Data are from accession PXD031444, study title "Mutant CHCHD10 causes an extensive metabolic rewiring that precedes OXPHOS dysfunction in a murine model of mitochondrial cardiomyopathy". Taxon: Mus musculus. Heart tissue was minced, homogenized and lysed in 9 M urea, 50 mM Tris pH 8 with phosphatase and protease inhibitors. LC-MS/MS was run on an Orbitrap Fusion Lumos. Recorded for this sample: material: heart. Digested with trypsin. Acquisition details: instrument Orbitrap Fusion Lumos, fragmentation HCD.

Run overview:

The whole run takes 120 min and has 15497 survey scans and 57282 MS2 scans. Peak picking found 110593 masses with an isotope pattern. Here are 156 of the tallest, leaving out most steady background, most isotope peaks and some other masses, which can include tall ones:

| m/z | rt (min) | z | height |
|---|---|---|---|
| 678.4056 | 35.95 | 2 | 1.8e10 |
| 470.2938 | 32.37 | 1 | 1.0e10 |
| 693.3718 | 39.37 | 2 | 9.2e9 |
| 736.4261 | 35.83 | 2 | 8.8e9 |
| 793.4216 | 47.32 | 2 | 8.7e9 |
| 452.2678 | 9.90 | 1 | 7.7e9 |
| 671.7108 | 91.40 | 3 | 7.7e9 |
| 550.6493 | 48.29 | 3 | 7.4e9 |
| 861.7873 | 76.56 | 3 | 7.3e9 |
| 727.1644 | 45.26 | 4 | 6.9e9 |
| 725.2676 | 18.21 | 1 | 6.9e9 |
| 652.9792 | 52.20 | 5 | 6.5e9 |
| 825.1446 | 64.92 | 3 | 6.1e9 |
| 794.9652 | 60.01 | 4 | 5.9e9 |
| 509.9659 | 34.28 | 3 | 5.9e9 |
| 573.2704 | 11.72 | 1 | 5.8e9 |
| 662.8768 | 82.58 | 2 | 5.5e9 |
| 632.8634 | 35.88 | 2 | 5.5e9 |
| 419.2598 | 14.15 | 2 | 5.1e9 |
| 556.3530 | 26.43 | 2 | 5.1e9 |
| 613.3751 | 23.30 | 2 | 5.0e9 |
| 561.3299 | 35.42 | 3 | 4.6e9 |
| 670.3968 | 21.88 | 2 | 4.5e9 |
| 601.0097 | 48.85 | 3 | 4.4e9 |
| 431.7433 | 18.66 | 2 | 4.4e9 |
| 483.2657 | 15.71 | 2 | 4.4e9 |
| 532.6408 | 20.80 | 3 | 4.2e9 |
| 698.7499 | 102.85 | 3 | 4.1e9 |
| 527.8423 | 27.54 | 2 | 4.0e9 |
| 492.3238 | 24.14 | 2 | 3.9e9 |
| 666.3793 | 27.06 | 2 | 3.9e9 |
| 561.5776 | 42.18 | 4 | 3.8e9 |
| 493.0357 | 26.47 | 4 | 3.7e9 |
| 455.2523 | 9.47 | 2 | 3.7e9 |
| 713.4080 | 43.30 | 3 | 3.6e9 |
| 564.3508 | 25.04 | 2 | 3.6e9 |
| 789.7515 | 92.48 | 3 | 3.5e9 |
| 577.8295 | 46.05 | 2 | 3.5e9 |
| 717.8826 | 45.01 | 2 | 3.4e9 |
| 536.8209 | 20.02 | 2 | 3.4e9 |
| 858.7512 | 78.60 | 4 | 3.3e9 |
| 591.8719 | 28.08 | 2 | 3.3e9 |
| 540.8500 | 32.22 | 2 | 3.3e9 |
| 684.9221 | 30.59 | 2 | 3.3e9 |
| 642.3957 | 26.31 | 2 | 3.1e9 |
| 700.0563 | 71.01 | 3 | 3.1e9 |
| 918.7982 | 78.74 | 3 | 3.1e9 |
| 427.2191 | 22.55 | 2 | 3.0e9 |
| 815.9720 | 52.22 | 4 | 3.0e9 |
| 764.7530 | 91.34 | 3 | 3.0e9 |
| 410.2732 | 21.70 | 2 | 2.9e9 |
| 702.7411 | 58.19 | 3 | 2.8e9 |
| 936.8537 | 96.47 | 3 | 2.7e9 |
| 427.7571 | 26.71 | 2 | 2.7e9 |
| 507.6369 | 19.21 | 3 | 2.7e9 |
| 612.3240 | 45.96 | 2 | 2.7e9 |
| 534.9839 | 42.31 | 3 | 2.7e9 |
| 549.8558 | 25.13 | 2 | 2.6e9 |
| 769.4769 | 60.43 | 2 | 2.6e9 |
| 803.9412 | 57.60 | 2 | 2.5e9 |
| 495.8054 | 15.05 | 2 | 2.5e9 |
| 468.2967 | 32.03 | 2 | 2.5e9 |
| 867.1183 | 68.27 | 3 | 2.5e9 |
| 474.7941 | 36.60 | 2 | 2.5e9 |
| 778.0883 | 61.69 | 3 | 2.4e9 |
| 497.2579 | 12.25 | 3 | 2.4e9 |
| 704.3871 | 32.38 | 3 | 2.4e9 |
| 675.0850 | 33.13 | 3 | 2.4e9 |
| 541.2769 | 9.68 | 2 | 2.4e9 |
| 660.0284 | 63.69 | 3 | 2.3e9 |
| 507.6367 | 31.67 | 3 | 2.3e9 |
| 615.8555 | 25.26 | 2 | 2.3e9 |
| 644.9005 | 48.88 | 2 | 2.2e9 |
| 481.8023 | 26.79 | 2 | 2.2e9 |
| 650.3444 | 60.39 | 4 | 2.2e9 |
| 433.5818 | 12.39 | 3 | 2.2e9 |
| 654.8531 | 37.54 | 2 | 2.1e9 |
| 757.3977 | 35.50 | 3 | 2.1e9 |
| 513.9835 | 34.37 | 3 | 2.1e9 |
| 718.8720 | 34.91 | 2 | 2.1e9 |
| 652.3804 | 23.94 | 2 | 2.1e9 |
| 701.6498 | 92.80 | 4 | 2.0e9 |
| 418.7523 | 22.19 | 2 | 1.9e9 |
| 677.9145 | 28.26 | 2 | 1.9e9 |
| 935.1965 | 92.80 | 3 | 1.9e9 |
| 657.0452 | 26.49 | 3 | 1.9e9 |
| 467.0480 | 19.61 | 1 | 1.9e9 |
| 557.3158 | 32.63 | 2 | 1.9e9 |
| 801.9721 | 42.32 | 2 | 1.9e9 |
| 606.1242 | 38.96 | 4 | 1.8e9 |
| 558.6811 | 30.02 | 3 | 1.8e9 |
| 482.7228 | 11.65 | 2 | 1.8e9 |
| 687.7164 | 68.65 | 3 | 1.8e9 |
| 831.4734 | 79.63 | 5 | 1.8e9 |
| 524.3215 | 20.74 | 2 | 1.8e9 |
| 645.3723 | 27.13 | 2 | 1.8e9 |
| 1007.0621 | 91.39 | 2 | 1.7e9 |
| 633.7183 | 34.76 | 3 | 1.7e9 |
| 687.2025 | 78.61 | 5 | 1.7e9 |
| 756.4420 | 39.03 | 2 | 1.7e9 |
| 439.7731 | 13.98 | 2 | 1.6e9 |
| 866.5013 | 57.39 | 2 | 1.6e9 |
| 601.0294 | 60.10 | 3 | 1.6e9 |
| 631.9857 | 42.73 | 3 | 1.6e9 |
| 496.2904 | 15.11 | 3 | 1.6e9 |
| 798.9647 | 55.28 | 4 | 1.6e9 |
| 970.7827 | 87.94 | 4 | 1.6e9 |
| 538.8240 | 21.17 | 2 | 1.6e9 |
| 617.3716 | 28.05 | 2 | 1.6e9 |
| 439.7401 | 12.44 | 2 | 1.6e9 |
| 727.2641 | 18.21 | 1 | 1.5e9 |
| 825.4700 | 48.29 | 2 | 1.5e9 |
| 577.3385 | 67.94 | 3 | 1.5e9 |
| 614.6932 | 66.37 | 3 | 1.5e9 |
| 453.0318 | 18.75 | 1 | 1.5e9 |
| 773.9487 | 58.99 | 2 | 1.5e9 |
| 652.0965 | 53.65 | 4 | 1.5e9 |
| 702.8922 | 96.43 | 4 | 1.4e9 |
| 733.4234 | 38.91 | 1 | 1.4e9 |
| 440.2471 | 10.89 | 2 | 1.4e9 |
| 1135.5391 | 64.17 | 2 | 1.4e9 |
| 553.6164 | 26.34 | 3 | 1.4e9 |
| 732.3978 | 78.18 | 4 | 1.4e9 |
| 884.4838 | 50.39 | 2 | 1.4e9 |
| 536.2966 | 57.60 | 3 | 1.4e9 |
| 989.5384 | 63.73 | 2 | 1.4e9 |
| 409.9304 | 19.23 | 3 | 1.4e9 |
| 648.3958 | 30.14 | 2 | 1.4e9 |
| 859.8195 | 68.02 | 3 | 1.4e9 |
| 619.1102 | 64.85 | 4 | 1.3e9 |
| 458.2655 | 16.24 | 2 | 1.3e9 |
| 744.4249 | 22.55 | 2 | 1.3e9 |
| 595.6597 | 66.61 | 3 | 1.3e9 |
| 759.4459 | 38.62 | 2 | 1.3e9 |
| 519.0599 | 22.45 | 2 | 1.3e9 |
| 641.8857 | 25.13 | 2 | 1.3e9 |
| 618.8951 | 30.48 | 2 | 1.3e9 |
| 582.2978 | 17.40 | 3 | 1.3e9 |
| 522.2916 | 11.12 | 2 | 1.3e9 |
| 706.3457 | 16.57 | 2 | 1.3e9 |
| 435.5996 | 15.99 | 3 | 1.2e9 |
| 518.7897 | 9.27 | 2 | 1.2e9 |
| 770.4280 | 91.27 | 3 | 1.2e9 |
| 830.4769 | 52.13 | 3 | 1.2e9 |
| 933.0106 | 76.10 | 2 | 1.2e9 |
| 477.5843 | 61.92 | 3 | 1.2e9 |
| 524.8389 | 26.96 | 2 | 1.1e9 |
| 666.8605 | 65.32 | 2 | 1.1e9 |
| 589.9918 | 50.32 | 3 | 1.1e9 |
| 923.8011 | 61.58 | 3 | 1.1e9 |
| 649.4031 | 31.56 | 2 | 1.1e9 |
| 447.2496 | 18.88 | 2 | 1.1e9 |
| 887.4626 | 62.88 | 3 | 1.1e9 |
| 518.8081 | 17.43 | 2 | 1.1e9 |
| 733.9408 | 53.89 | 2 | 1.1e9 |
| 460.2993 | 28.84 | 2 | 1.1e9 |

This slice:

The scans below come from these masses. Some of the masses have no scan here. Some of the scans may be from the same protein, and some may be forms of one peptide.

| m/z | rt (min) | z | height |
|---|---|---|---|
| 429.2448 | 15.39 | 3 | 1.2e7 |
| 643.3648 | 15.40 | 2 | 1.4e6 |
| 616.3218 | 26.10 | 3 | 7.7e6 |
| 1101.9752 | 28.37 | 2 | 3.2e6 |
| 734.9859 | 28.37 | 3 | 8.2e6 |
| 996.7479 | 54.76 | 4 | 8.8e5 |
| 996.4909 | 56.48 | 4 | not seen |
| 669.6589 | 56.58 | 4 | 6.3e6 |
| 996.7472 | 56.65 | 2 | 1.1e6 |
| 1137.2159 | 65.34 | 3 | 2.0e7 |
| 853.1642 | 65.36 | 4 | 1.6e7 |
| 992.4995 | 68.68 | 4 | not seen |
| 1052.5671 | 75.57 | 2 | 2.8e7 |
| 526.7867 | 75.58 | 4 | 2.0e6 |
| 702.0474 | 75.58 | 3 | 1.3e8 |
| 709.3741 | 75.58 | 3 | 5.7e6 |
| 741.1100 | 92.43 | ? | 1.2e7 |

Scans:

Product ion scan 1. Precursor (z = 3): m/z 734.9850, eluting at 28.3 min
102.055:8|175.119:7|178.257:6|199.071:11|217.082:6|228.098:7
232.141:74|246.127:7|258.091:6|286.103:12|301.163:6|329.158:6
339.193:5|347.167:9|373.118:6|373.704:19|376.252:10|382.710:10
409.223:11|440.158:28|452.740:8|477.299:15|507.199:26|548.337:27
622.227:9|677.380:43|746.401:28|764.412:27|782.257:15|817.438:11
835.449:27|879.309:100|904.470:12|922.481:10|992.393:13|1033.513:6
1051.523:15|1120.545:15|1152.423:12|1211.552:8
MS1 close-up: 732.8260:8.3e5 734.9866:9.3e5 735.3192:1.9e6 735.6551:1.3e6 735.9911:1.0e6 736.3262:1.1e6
Peptide: [TMTpro]-ATAESASEC[Carbamidomethyl]LPC[Carbamidomethyl]DC[Carbamidomethyl]N[Deamidated]GR (confidence 99%)
Protein: a variant or close relative of Laminin subunit gamma-1 (Lamc1, P02468)
Peak labels: 175.119 y1; 232.141 y2; 347.167 y3; 507.199 y4; 622.227 y5; 782.257 y6; 879.309 y7; 440.158 y7^2; 992.393 y8; 1152.423 y9; 376.252 b1; 477.299 b2; 548.337 b3; 677.380 b4; 764.412 b5; 835.449 b6; 922.481 b7; 1051.523 b8; 1211.552 b9; 329.158 y3-H2O; 746.401 b5-H2O; 817.438 b6-H2O; 904.470 b7-H2O; 1033.513 b8-H2O; 199.071 internal-ES-H2O; 217.082 internal-ES; 258.091 internal-PC[Carbamidomethyl]; 373.118 internal-PC[Carbamidomethyl]D; 102.055 immonium E

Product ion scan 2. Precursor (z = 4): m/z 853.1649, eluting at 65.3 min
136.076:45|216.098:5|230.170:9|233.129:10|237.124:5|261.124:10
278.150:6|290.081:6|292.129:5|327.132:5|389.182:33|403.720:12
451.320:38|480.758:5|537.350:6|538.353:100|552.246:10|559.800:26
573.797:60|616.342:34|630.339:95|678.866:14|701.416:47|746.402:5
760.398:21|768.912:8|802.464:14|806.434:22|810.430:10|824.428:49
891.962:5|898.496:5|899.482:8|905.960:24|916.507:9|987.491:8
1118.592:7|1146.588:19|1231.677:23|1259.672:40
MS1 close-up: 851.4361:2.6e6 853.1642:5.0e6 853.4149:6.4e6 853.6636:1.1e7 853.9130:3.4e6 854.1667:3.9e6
Peptide: [TMTpro]-TREDGPWIPYQYYSGSC[Carbamidomethyl]ENTYSK[TMTpro] (confidence 99%)
Protein: Laminin subunit gamma-1 (Lamc1, P02468)
Peak labels: 451.320 y1; 538.353 y2; 701.416 y3; 802.464 y4; 916.507 y5; 806.434 b4; 403.720 b4^2; 480.758 b6^2; 1146.588 b7; 573.797 b7^2; 1259.672 b8; 630.339 b8^2; 678.866 b9^2; 760.398 b10^2; 824.428 b11^2; 905.960 b12^2; 987.491 b13^2; 898.496 y5-H2O; 899.482 y5-NH3; 1118.592 a7; 1231.677 a8; 216.098 internal-NT; 233.129 internal-PY-CO; 261.124 internal-PY; 290.081 internal-C[Carbamidomethyl]E; 292.129 internal-YQ; 327.132 internal-YY; 389.182 internal-PYQ; 552.246 internal-PYQY; 136.076 immonium Y

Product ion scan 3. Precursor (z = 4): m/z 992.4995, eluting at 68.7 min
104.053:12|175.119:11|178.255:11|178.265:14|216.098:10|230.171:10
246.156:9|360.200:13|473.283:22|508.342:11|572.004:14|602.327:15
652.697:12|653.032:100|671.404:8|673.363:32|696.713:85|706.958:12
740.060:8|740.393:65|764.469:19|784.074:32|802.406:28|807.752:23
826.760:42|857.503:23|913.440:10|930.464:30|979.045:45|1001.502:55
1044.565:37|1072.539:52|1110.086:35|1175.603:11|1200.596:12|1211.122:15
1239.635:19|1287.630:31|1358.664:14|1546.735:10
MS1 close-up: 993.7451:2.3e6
Peptide: [TMTpro]-K[TMTpro]K[TMTpro]QDDADQDMMMAGMASQAAQEAELNAR (confidence 99%)
Protein: a variant or close relative of Laminin subunit gamma-1 (Lamc1, P02468)
Peak labels: 175.119 y1; 246.156 y2; 360.200 y3; 473.283 y4; 602.327 y5; 673.363 y6; 802.406 y7; 930.464 y8; 1001.502 y9; 1072.539 y10; 1200.596 y11; 1287.630 y12; 1358.664 y13; 1546.735 y15; 706.958 b4^2; 764.469 b5^2; 857.503 b7^2; 572.004 b7^3; 979.045 b9^2; 653.032 b9^3; 1044.565 b10^2; 696.713 b10^3; 1110.086 b11^2; 740.393 b11^3; 1175.603 b12^2; 784.074 b12^3; 1211.122 b13^2; 807.752 b13^3; 1239.635 b14^2; 826.760 b14^3; 913.440 y8-NH3; 216.098 internal-SQ; 104.053 immonium M

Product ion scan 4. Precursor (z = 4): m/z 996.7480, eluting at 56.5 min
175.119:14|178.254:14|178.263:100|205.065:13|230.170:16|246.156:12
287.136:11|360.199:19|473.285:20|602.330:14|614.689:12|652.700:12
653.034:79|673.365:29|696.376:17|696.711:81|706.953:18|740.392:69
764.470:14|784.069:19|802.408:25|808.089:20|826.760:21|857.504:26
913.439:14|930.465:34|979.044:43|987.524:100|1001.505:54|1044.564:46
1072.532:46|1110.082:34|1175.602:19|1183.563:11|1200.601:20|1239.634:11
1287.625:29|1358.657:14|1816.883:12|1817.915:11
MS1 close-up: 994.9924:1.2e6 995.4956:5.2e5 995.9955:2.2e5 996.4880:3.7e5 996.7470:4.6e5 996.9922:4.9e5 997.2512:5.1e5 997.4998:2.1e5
Peptide: [TMTpro]-K[TMTpro]K[TMTpro]QDDADQDMMMAGM[Oxidation]ASQAAQEAELNAR isolated at M+1 (confidence 98%)
Protein: a variant or close relative of Laminin subunit gamma-1 (Lamc1, P02468)
Peak labels: 175.119 y1; 246.156 y2; 360.199 y3; 473.285 y4; 602.330 y5; 673.365 y6; 802.408 y7; 930.465 y8; 1001.505 y9; 1072.532 y10; 1200.601 y11; 1287.625 y12; 1358.657 y13; 706.953 b4^2; 764.470 b5^2; 857.504 b7^2; 614.689 b8^3; 979.044 b9^2; 653.034 b9^3; 1044.564 b10^2; 696.711 b10^3; 1110.082 b11^2; 740.392 b11^3; 1175.602 b12^2; 784.069 b12^3; 1239.634 b14^2; 826.760 b14^3; 913.439 y8-NH3; 1183.563 y11-NH3; 205.065 internal-GM[Oxidation]; 287.136 internal-ASQ

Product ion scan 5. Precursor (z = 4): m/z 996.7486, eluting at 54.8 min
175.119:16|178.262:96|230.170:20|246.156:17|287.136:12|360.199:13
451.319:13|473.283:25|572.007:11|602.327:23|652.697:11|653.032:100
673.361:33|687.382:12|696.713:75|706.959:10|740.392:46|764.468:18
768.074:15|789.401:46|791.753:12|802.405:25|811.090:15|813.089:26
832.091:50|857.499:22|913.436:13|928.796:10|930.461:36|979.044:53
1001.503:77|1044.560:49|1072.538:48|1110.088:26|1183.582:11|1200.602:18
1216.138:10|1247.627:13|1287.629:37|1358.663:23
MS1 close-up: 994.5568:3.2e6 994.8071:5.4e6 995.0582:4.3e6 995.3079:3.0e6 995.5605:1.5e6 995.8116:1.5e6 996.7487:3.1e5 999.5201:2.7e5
Peptide: [TMTpro]-K[TMTpro]K[TMTpro]QDDADQDMMM[Oxidation]AGMASQAAQEAELNAR isolated at M+1 (confidence 75%) / [TMTpro]-K[TMTpro]K[TMTpro]QDDADQDMMMAGM[Oxidation]ASQAAQEAELNAR isolated at M+1 (confidence 15%)
Protein: a variant or close relative of Laminin subunit gamma-1 (Lamc1, P02468)
Peak labels (first sequence): 175.119 y1; 246.156 y2; 360.199 y3; 473.283 y4; 602.327 y5; 673.361 y6; 802.405 y7; 930.461 y8; 1001.503 y9; 1072.538 y10; 1200.602 y11; 1287.629 y12; 1358.663 y13; 706.959 b4^2; 764.468 b5^2; 857.499 b7^2; 572.007 b7^3; 979.044 b9^2; 653.032 b9^3; 1044.560 b10^2; 696.713 b10^3; 1110.088 b11^2; 740.392 b11^3; 789.401 b12^3; 813.089 b13^3; 1247.627 b14^2; 832.091 b14^3; 913.436 y8-NH3; 287.136 internal-ASQ

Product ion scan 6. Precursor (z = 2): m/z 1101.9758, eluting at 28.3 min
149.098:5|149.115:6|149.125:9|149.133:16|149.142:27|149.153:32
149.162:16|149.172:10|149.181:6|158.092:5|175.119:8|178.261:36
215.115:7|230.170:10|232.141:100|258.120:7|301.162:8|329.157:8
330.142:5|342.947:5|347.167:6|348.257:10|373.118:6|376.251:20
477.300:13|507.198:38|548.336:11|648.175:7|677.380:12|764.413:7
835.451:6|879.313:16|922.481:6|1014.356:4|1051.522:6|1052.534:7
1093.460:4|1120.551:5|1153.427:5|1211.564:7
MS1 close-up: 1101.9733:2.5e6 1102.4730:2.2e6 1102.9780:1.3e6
Same neutral mass as scan 1, in a different charge state and at about the same time. The peaks in common include that scan's b7, b8, b9, y1, y2, y3, y4 and y7.
Peptide: [TMTpro]-ATAESASEC[Carbamidomethyl]LPC[Carbamidomethyl]DC[Carbamidomethyl]N[Deamidated]GR (confidence 99%)
Protein: a variant or close relative of Laminin subunit gamma-1 (Lamc1, P02468)
Peak labels: 175.119 y1; 232.141 y2; 347.167 y3; 507.198 y4; 879.313 y7; 376.251 b1; 477.300 b2; 548.336 b3; 677.380 b4; 764.413 b5; 835.451 b6; 922.481 b7; 1051.522 b8; 1211.564 b9; 158.092 y1-NH3; 215.115 y2-NH3; 329.157 y3-H2O; 330.142 y3-NH3; 348.257 a1; 1093.460 prec-NH3^2; 373.118 internal-PC[Carbamidomethyl]D; 648.175 internal-PC[Carbamidomethyl]DC[Carbamidomethyl]N[Deamidated]; 1052.534 b8 isotope

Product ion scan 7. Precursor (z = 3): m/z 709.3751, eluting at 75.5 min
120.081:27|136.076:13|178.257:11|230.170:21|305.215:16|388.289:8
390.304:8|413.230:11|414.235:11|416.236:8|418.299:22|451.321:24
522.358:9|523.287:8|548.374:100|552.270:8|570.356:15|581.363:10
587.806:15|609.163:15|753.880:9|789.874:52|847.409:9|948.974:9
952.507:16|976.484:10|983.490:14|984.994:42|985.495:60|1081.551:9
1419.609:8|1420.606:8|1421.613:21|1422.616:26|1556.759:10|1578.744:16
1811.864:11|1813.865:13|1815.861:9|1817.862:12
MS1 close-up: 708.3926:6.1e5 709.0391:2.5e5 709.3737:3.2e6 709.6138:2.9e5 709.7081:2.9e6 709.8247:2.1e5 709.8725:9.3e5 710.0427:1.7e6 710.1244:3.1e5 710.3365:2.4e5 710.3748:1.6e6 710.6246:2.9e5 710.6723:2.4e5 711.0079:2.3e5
Peptide: unknown

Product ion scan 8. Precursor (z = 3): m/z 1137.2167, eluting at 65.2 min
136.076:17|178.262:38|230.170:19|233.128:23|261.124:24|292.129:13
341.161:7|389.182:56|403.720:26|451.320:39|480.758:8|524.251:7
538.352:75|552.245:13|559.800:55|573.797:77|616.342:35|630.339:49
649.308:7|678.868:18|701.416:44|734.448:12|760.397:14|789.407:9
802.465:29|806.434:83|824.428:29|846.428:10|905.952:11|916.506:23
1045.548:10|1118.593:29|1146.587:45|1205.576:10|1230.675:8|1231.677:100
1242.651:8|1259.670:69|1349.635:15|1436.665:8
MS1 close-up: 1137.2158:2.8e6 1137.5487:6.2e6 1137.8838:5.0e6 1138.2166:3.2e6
Same neutral mass as scan 2, at another charge and at about the same time. Shared peaks include scan 2's b10^2, b11^2, b12^2, y1, y2, y3, y4 and y5.
Peptide: [TMTpro]-TREDGPWIPYQYYSGSC[Carbamidomethyl]ENTYSK[TMTpro] (confidence 99%)
Protein: Laminin subunit gamma-1 (Lamc1, P02468)
Peak labels: 451.320 y1; 538.352 y2; 701.416 y3; 802.465 y4; 916.506 y5; 1045.548 y6; 1205.576 y7; 1349.635 y9; 1436.665 y10; 806.434 b4; 403.720 b4^2; 480.758 b6^2; 1146.587 b7; 573.797 b7^2; 1259.670 b8; 630.339 b8^2; 678.868 b9^2; 760.397 b10^2; 824.428 b11^2; 905.952 b12^2; 789.407 b4-NH3; 846.428 b5-NH3; 1242.651 b8-NH3; 1118.593 a7; 1231.677 a8; 233.128 internal-PY-CO; 261.124 internal-PY; 292.129 internal-YQ; 341.161 internal-GPW; 389.182 internal-PYQ; 552.245 internal-PYQY; 136.076 immonium Y

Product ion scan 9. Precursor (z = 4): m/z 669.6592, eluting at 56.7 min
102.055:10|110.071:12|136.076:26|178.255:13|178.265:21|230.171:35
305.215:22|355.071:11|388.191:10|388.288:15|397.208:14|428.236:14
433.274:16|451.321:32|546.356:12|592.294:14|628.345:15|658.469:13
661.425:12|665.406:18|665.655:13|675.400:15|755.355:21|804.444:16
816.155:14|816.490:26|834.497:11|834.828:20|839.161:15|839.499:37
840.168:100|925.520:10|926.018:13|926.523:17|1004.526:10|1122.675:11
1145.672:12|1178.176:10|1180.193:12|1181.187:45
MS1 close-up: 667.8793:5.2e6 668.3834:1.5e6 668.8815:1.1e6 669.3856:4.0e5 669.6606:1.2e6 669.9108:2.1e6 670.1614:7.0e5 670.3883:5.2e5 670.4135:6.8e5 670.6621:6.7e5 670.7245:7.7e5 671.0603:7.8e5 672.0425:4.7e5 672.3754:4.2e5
Peptide: [TMTpro]-QLEEAENELK[TMTpro]K[TMTpro]K[TMTpro] (confidence 99%)
Protein: a variant or close relative of Laminin subunit gamma-1 (Lamc1, P02468)
Peak labels: 451.321 y1; 658.469 y3^2; 433.274 b1; 546.356 b2; 675.400 b3; 804.444 b4; 1004.526 b6; 665.406 prec-NH3^4; 102.055 immonium E; 305.215 cleaved tag; 665.655 prec-NH3^4 isotope

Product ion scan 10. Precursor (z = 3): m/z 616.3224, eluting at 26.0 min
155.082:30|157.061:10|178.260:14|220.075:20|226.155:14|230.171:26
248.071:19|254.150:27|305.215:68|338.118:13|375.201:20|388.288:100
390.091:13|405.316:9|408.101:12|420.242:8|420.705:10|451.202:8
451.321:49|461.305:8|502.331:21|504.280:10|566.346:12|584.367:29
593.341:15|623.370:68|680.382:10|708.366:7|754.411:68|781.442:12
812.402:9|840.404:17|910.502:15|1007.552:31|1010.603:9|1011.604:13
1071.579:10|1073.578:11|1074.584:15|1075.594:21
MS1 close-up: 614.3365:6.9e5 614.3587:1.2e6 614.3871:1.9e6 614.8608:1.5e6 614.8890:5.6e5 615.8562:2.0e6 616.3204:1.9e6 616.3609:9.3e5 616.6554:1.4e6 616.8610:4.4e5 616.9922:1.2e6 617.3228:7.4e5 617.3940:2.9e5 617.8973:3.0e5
Peptide: C[Carbamidomethyl]SC[Carbamidomethyl]K[TMTpro]PGVMGDK[TMTpro] (confidence 99%)
Protein: Laminin subunit gamma-1 (Lamc1, P02468)
Peak labels: 451.321 y1; 566.346 y2; 623.370 y3; 754.411 y4; 910.502 y6; 1007.552 y7; 504.280 y7^2; 248.071 b2; 408.101 b3; 840.404 b4; 420.705 b4^2; 390.091 b3-H2O; 220.075 a2; 254.150 internal-PGV; 305.215 cleaved tag

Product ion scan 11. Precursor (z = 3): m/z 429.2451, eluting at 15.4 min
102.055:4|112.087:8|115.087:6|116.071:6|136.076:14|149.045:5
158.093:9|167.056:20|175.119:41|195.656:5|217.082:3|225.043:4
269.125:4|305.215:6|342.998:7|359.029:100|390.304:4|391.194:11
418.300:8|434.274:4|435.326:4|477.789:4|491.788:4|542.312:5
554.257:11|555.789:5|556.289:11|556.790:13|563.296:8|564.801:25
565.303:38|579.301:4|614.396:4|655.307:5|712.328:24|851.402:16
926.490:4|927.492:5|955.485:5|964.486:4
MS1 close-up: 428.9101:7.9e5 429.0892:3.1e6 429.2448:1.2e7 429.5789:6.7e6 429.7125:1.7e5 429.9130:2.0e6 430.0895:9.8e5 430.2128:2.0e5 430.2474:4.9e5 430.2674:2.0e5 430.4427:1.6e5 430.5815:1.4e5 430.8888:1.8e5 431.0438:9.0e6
Peptide: [TMTpro]-IRGTYSER (confidence 99%)
Protein: Laminin subunit gamma-1 (Lamc1, P02468)
Peak labels: 175.119 y1; 391.194 y3; 554.257 y4; 655.307 y5; 712.328 y6; 418.300 b1; 491.788 b6^2; 158.093 y1-NH3; 851.402 y7-NH3; 614.396 b3-NH3; 390.304 a1; 102.055 immonium E; 112.087 immonium R-NH3; 136.076 immonium Y; 305.215 cleaved tag

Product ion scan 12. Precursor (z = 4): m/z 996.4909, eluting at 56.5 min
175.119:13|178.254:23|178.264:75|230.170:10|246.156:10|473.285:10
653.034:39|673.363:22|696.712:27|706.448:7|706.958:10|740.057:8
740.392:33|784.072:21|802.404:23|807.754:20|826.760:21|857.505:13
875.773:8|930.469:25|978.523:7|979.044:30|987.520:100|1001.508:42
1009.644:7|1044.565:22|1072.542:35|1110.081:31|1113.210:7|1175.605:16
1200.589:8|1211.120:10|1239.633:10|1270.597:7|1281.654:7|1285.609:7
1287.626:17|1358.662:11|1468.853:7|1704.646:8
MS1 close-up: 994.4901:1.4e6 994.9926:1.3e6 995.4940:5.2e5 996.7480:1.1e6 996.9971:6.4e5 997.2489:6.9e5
Relative to scan 3, this peptide measures about 15.97 Da heavier. Recurring here: scan 3's y6, y7, y8, y9, y10, y11, y12 and y13.
Peptide: [TMTpro]-K[TMTpro]K[TMTpro]QDDADQDMMMAGM[Oxidation]ASQAAQEAELNAR (confidence 90%)
Protein: a variant or close relative of Laminin subunit gamma-1 (Lamc1, P02468)
Peak labels: 175.119 y1; 246.156 y2; 473.285 y4; 673.363 y6; 802.404 y7; 930.469 y8; 1001.508 y9; 1072.542 y10; 1200.589 y11; 1287.626 y12; 1358.662 y13; 706.958 b4^2; 857.505 b7^2; 979.044 b9^2; 653.034 b9^3; 1044.565 b10^2; 696.712 b10^3; 1110.081 b11^2; 740.392 b11^3; 1175.605 b12^2; 784.072 b12^3; 1211.120 b13^2; 807.754 b13^3; 1239.633 b14^2; 826.760 b14^3; 875.773 b15^3; 1270.597 y12-NH3

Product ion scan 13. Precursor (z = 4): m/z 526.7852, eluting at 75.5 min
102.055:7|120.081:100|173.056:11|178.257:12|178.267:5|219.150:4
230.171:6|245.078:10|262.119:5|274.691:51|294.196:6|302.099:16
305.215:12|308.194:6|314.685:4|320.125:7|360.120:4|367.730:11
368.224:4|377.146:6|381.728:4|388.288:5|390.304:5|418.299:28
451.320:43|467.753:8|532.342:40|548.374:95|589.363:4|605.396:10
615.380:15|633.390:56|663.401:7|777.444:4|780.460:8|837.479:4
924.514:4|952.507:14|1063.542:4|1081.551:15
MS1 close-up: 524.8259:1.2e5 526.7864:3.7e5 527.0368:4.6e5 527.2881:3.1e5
Peptide: [TMTpro]-LNTFGDEVFNDPK[TMTpro] (confidence 99%)
Protein: a variant or close relative of Laminin subunit gamma-1 (Lamc1, P02468)
Peak labels: 451.320 y1; 548.374 y2; 274.691 y2^2; 663.401 y3; 777.444 y4; 924.514 y5; 418.299 b1; 532.342 b2; 633.390 b3; 780.460 b4; 837.479 b5; 952.507 b6; 1081.551 b7; 615.380 b3-H2O; 1063.542 b7-H2O; 390.304 a1; 605.396 a3; 173.056 internal-GD; 245.078 internal-DE; 262.119 internal-FN; 302.099 internal-GDE; 320.125 internal-FGD; 377.146 internal-FND; 102.055 immonium E; 120.081 immonium F; 305.215 cleaved tag

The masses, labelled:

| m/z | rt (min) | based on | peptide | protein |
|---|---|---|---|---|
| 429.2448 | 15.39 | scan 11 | [TMTpro]-IRGTYSER | Lamc1 |
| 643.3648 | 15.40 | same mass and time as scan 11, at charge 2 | [TMTpro]-IRGTYSER | Lamc1 |
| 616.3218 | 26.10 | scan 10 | C[Carbamidomethyl]SC[Carbamidomethyl]K[TMTpro]PGVMGDK[TMTpro] | Lamc1 |
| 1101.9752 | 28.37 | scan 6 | [TMTpro]-ATAESASEC[Carbamidomethyl]LPC[Carbamidomethyl]DC[Carbamidomethyl]N[Deamidated]GR | a variant or close relative of Lamc1 |
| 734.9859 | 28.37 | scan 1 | [TMTpro]-ATAESASEC[Carbamidomethyl]LPC[Carbamidomethyl]DC[Carbamidomethyl]N[Deamidated]GR | a variant or close relative of Lamc1 |
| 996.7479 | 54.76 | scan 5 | [TMTpro]-K[TMTpro]K[TMTpro]QDDADQDMMM[Oxidation]AGMASQAAQEAELNAR isolated at M+1 (site uncertain) | a variant or close relative of Lamc1 |
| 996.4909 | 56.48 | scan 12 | [TMTpro]-K[TMTpro]K[TMTpro]QDDADQDMMMAGM[Oxidation]ASQAAQEAELNAR | a variant or close relative of Lamc1 |
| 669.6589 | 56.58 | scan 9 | [TMTpro]-QLEEAENELK[TMTpro]K[TMTpro]K[TMTpro] | a variant or close relative of Lamc1 |
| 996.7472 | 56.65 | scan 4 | [TMTpro]-K[TMTpro]K[TMTpro]QDDADQDMMMAGM[Oxidation]ASQAAQEAELNAR isolated at M+1 | a variant or close relative of Lamc1 |
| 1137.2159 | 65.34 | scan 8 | [TMTpro]-TREDGPWIPYQYYSGSC[Carbamidomethyl]ENTYSK[TMTpro] | Lamc1 |
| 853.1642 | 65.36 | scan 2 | [TMTpro]-TREDGPWIPYQYYSGSC[Carbamidomethyl]ENTYSK[TMTpro] | Lamc1 |
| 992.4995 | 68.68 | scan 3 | [TMTpro]-K[TMTpro]K[TMTpro]QDDADQDMMMAGMASQAAQEAELNAR | a variant or close relative of Lamc1 |
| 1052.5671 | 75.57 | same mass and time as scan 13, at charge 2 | [TMTpro]-LNTFGDEVFNDPK[TMTpro] | a variant or close relative of Lamc1 |
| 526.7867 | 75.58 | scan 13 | [TMTpro]-LNTFGDEVFNDPK[TMTpro] | a variant or close relative of Lamc1 |
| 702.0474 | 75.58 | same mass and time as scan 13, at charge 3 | [TMTpro]-LNTFGDEVFNDPK[TMTpro] | a variant or close relative of Lamc1 |
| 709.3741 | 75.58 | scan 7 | not assigned | - |
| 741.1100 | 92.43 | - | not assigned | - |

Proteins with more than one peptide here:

- Scans 1, 2, 3, 4, 5, 6, 8, 9, 10, 11, 12 and 13: 7 peptides of Laminin subunit gamma-1 (Lamc1, P02468) or of its close relatives.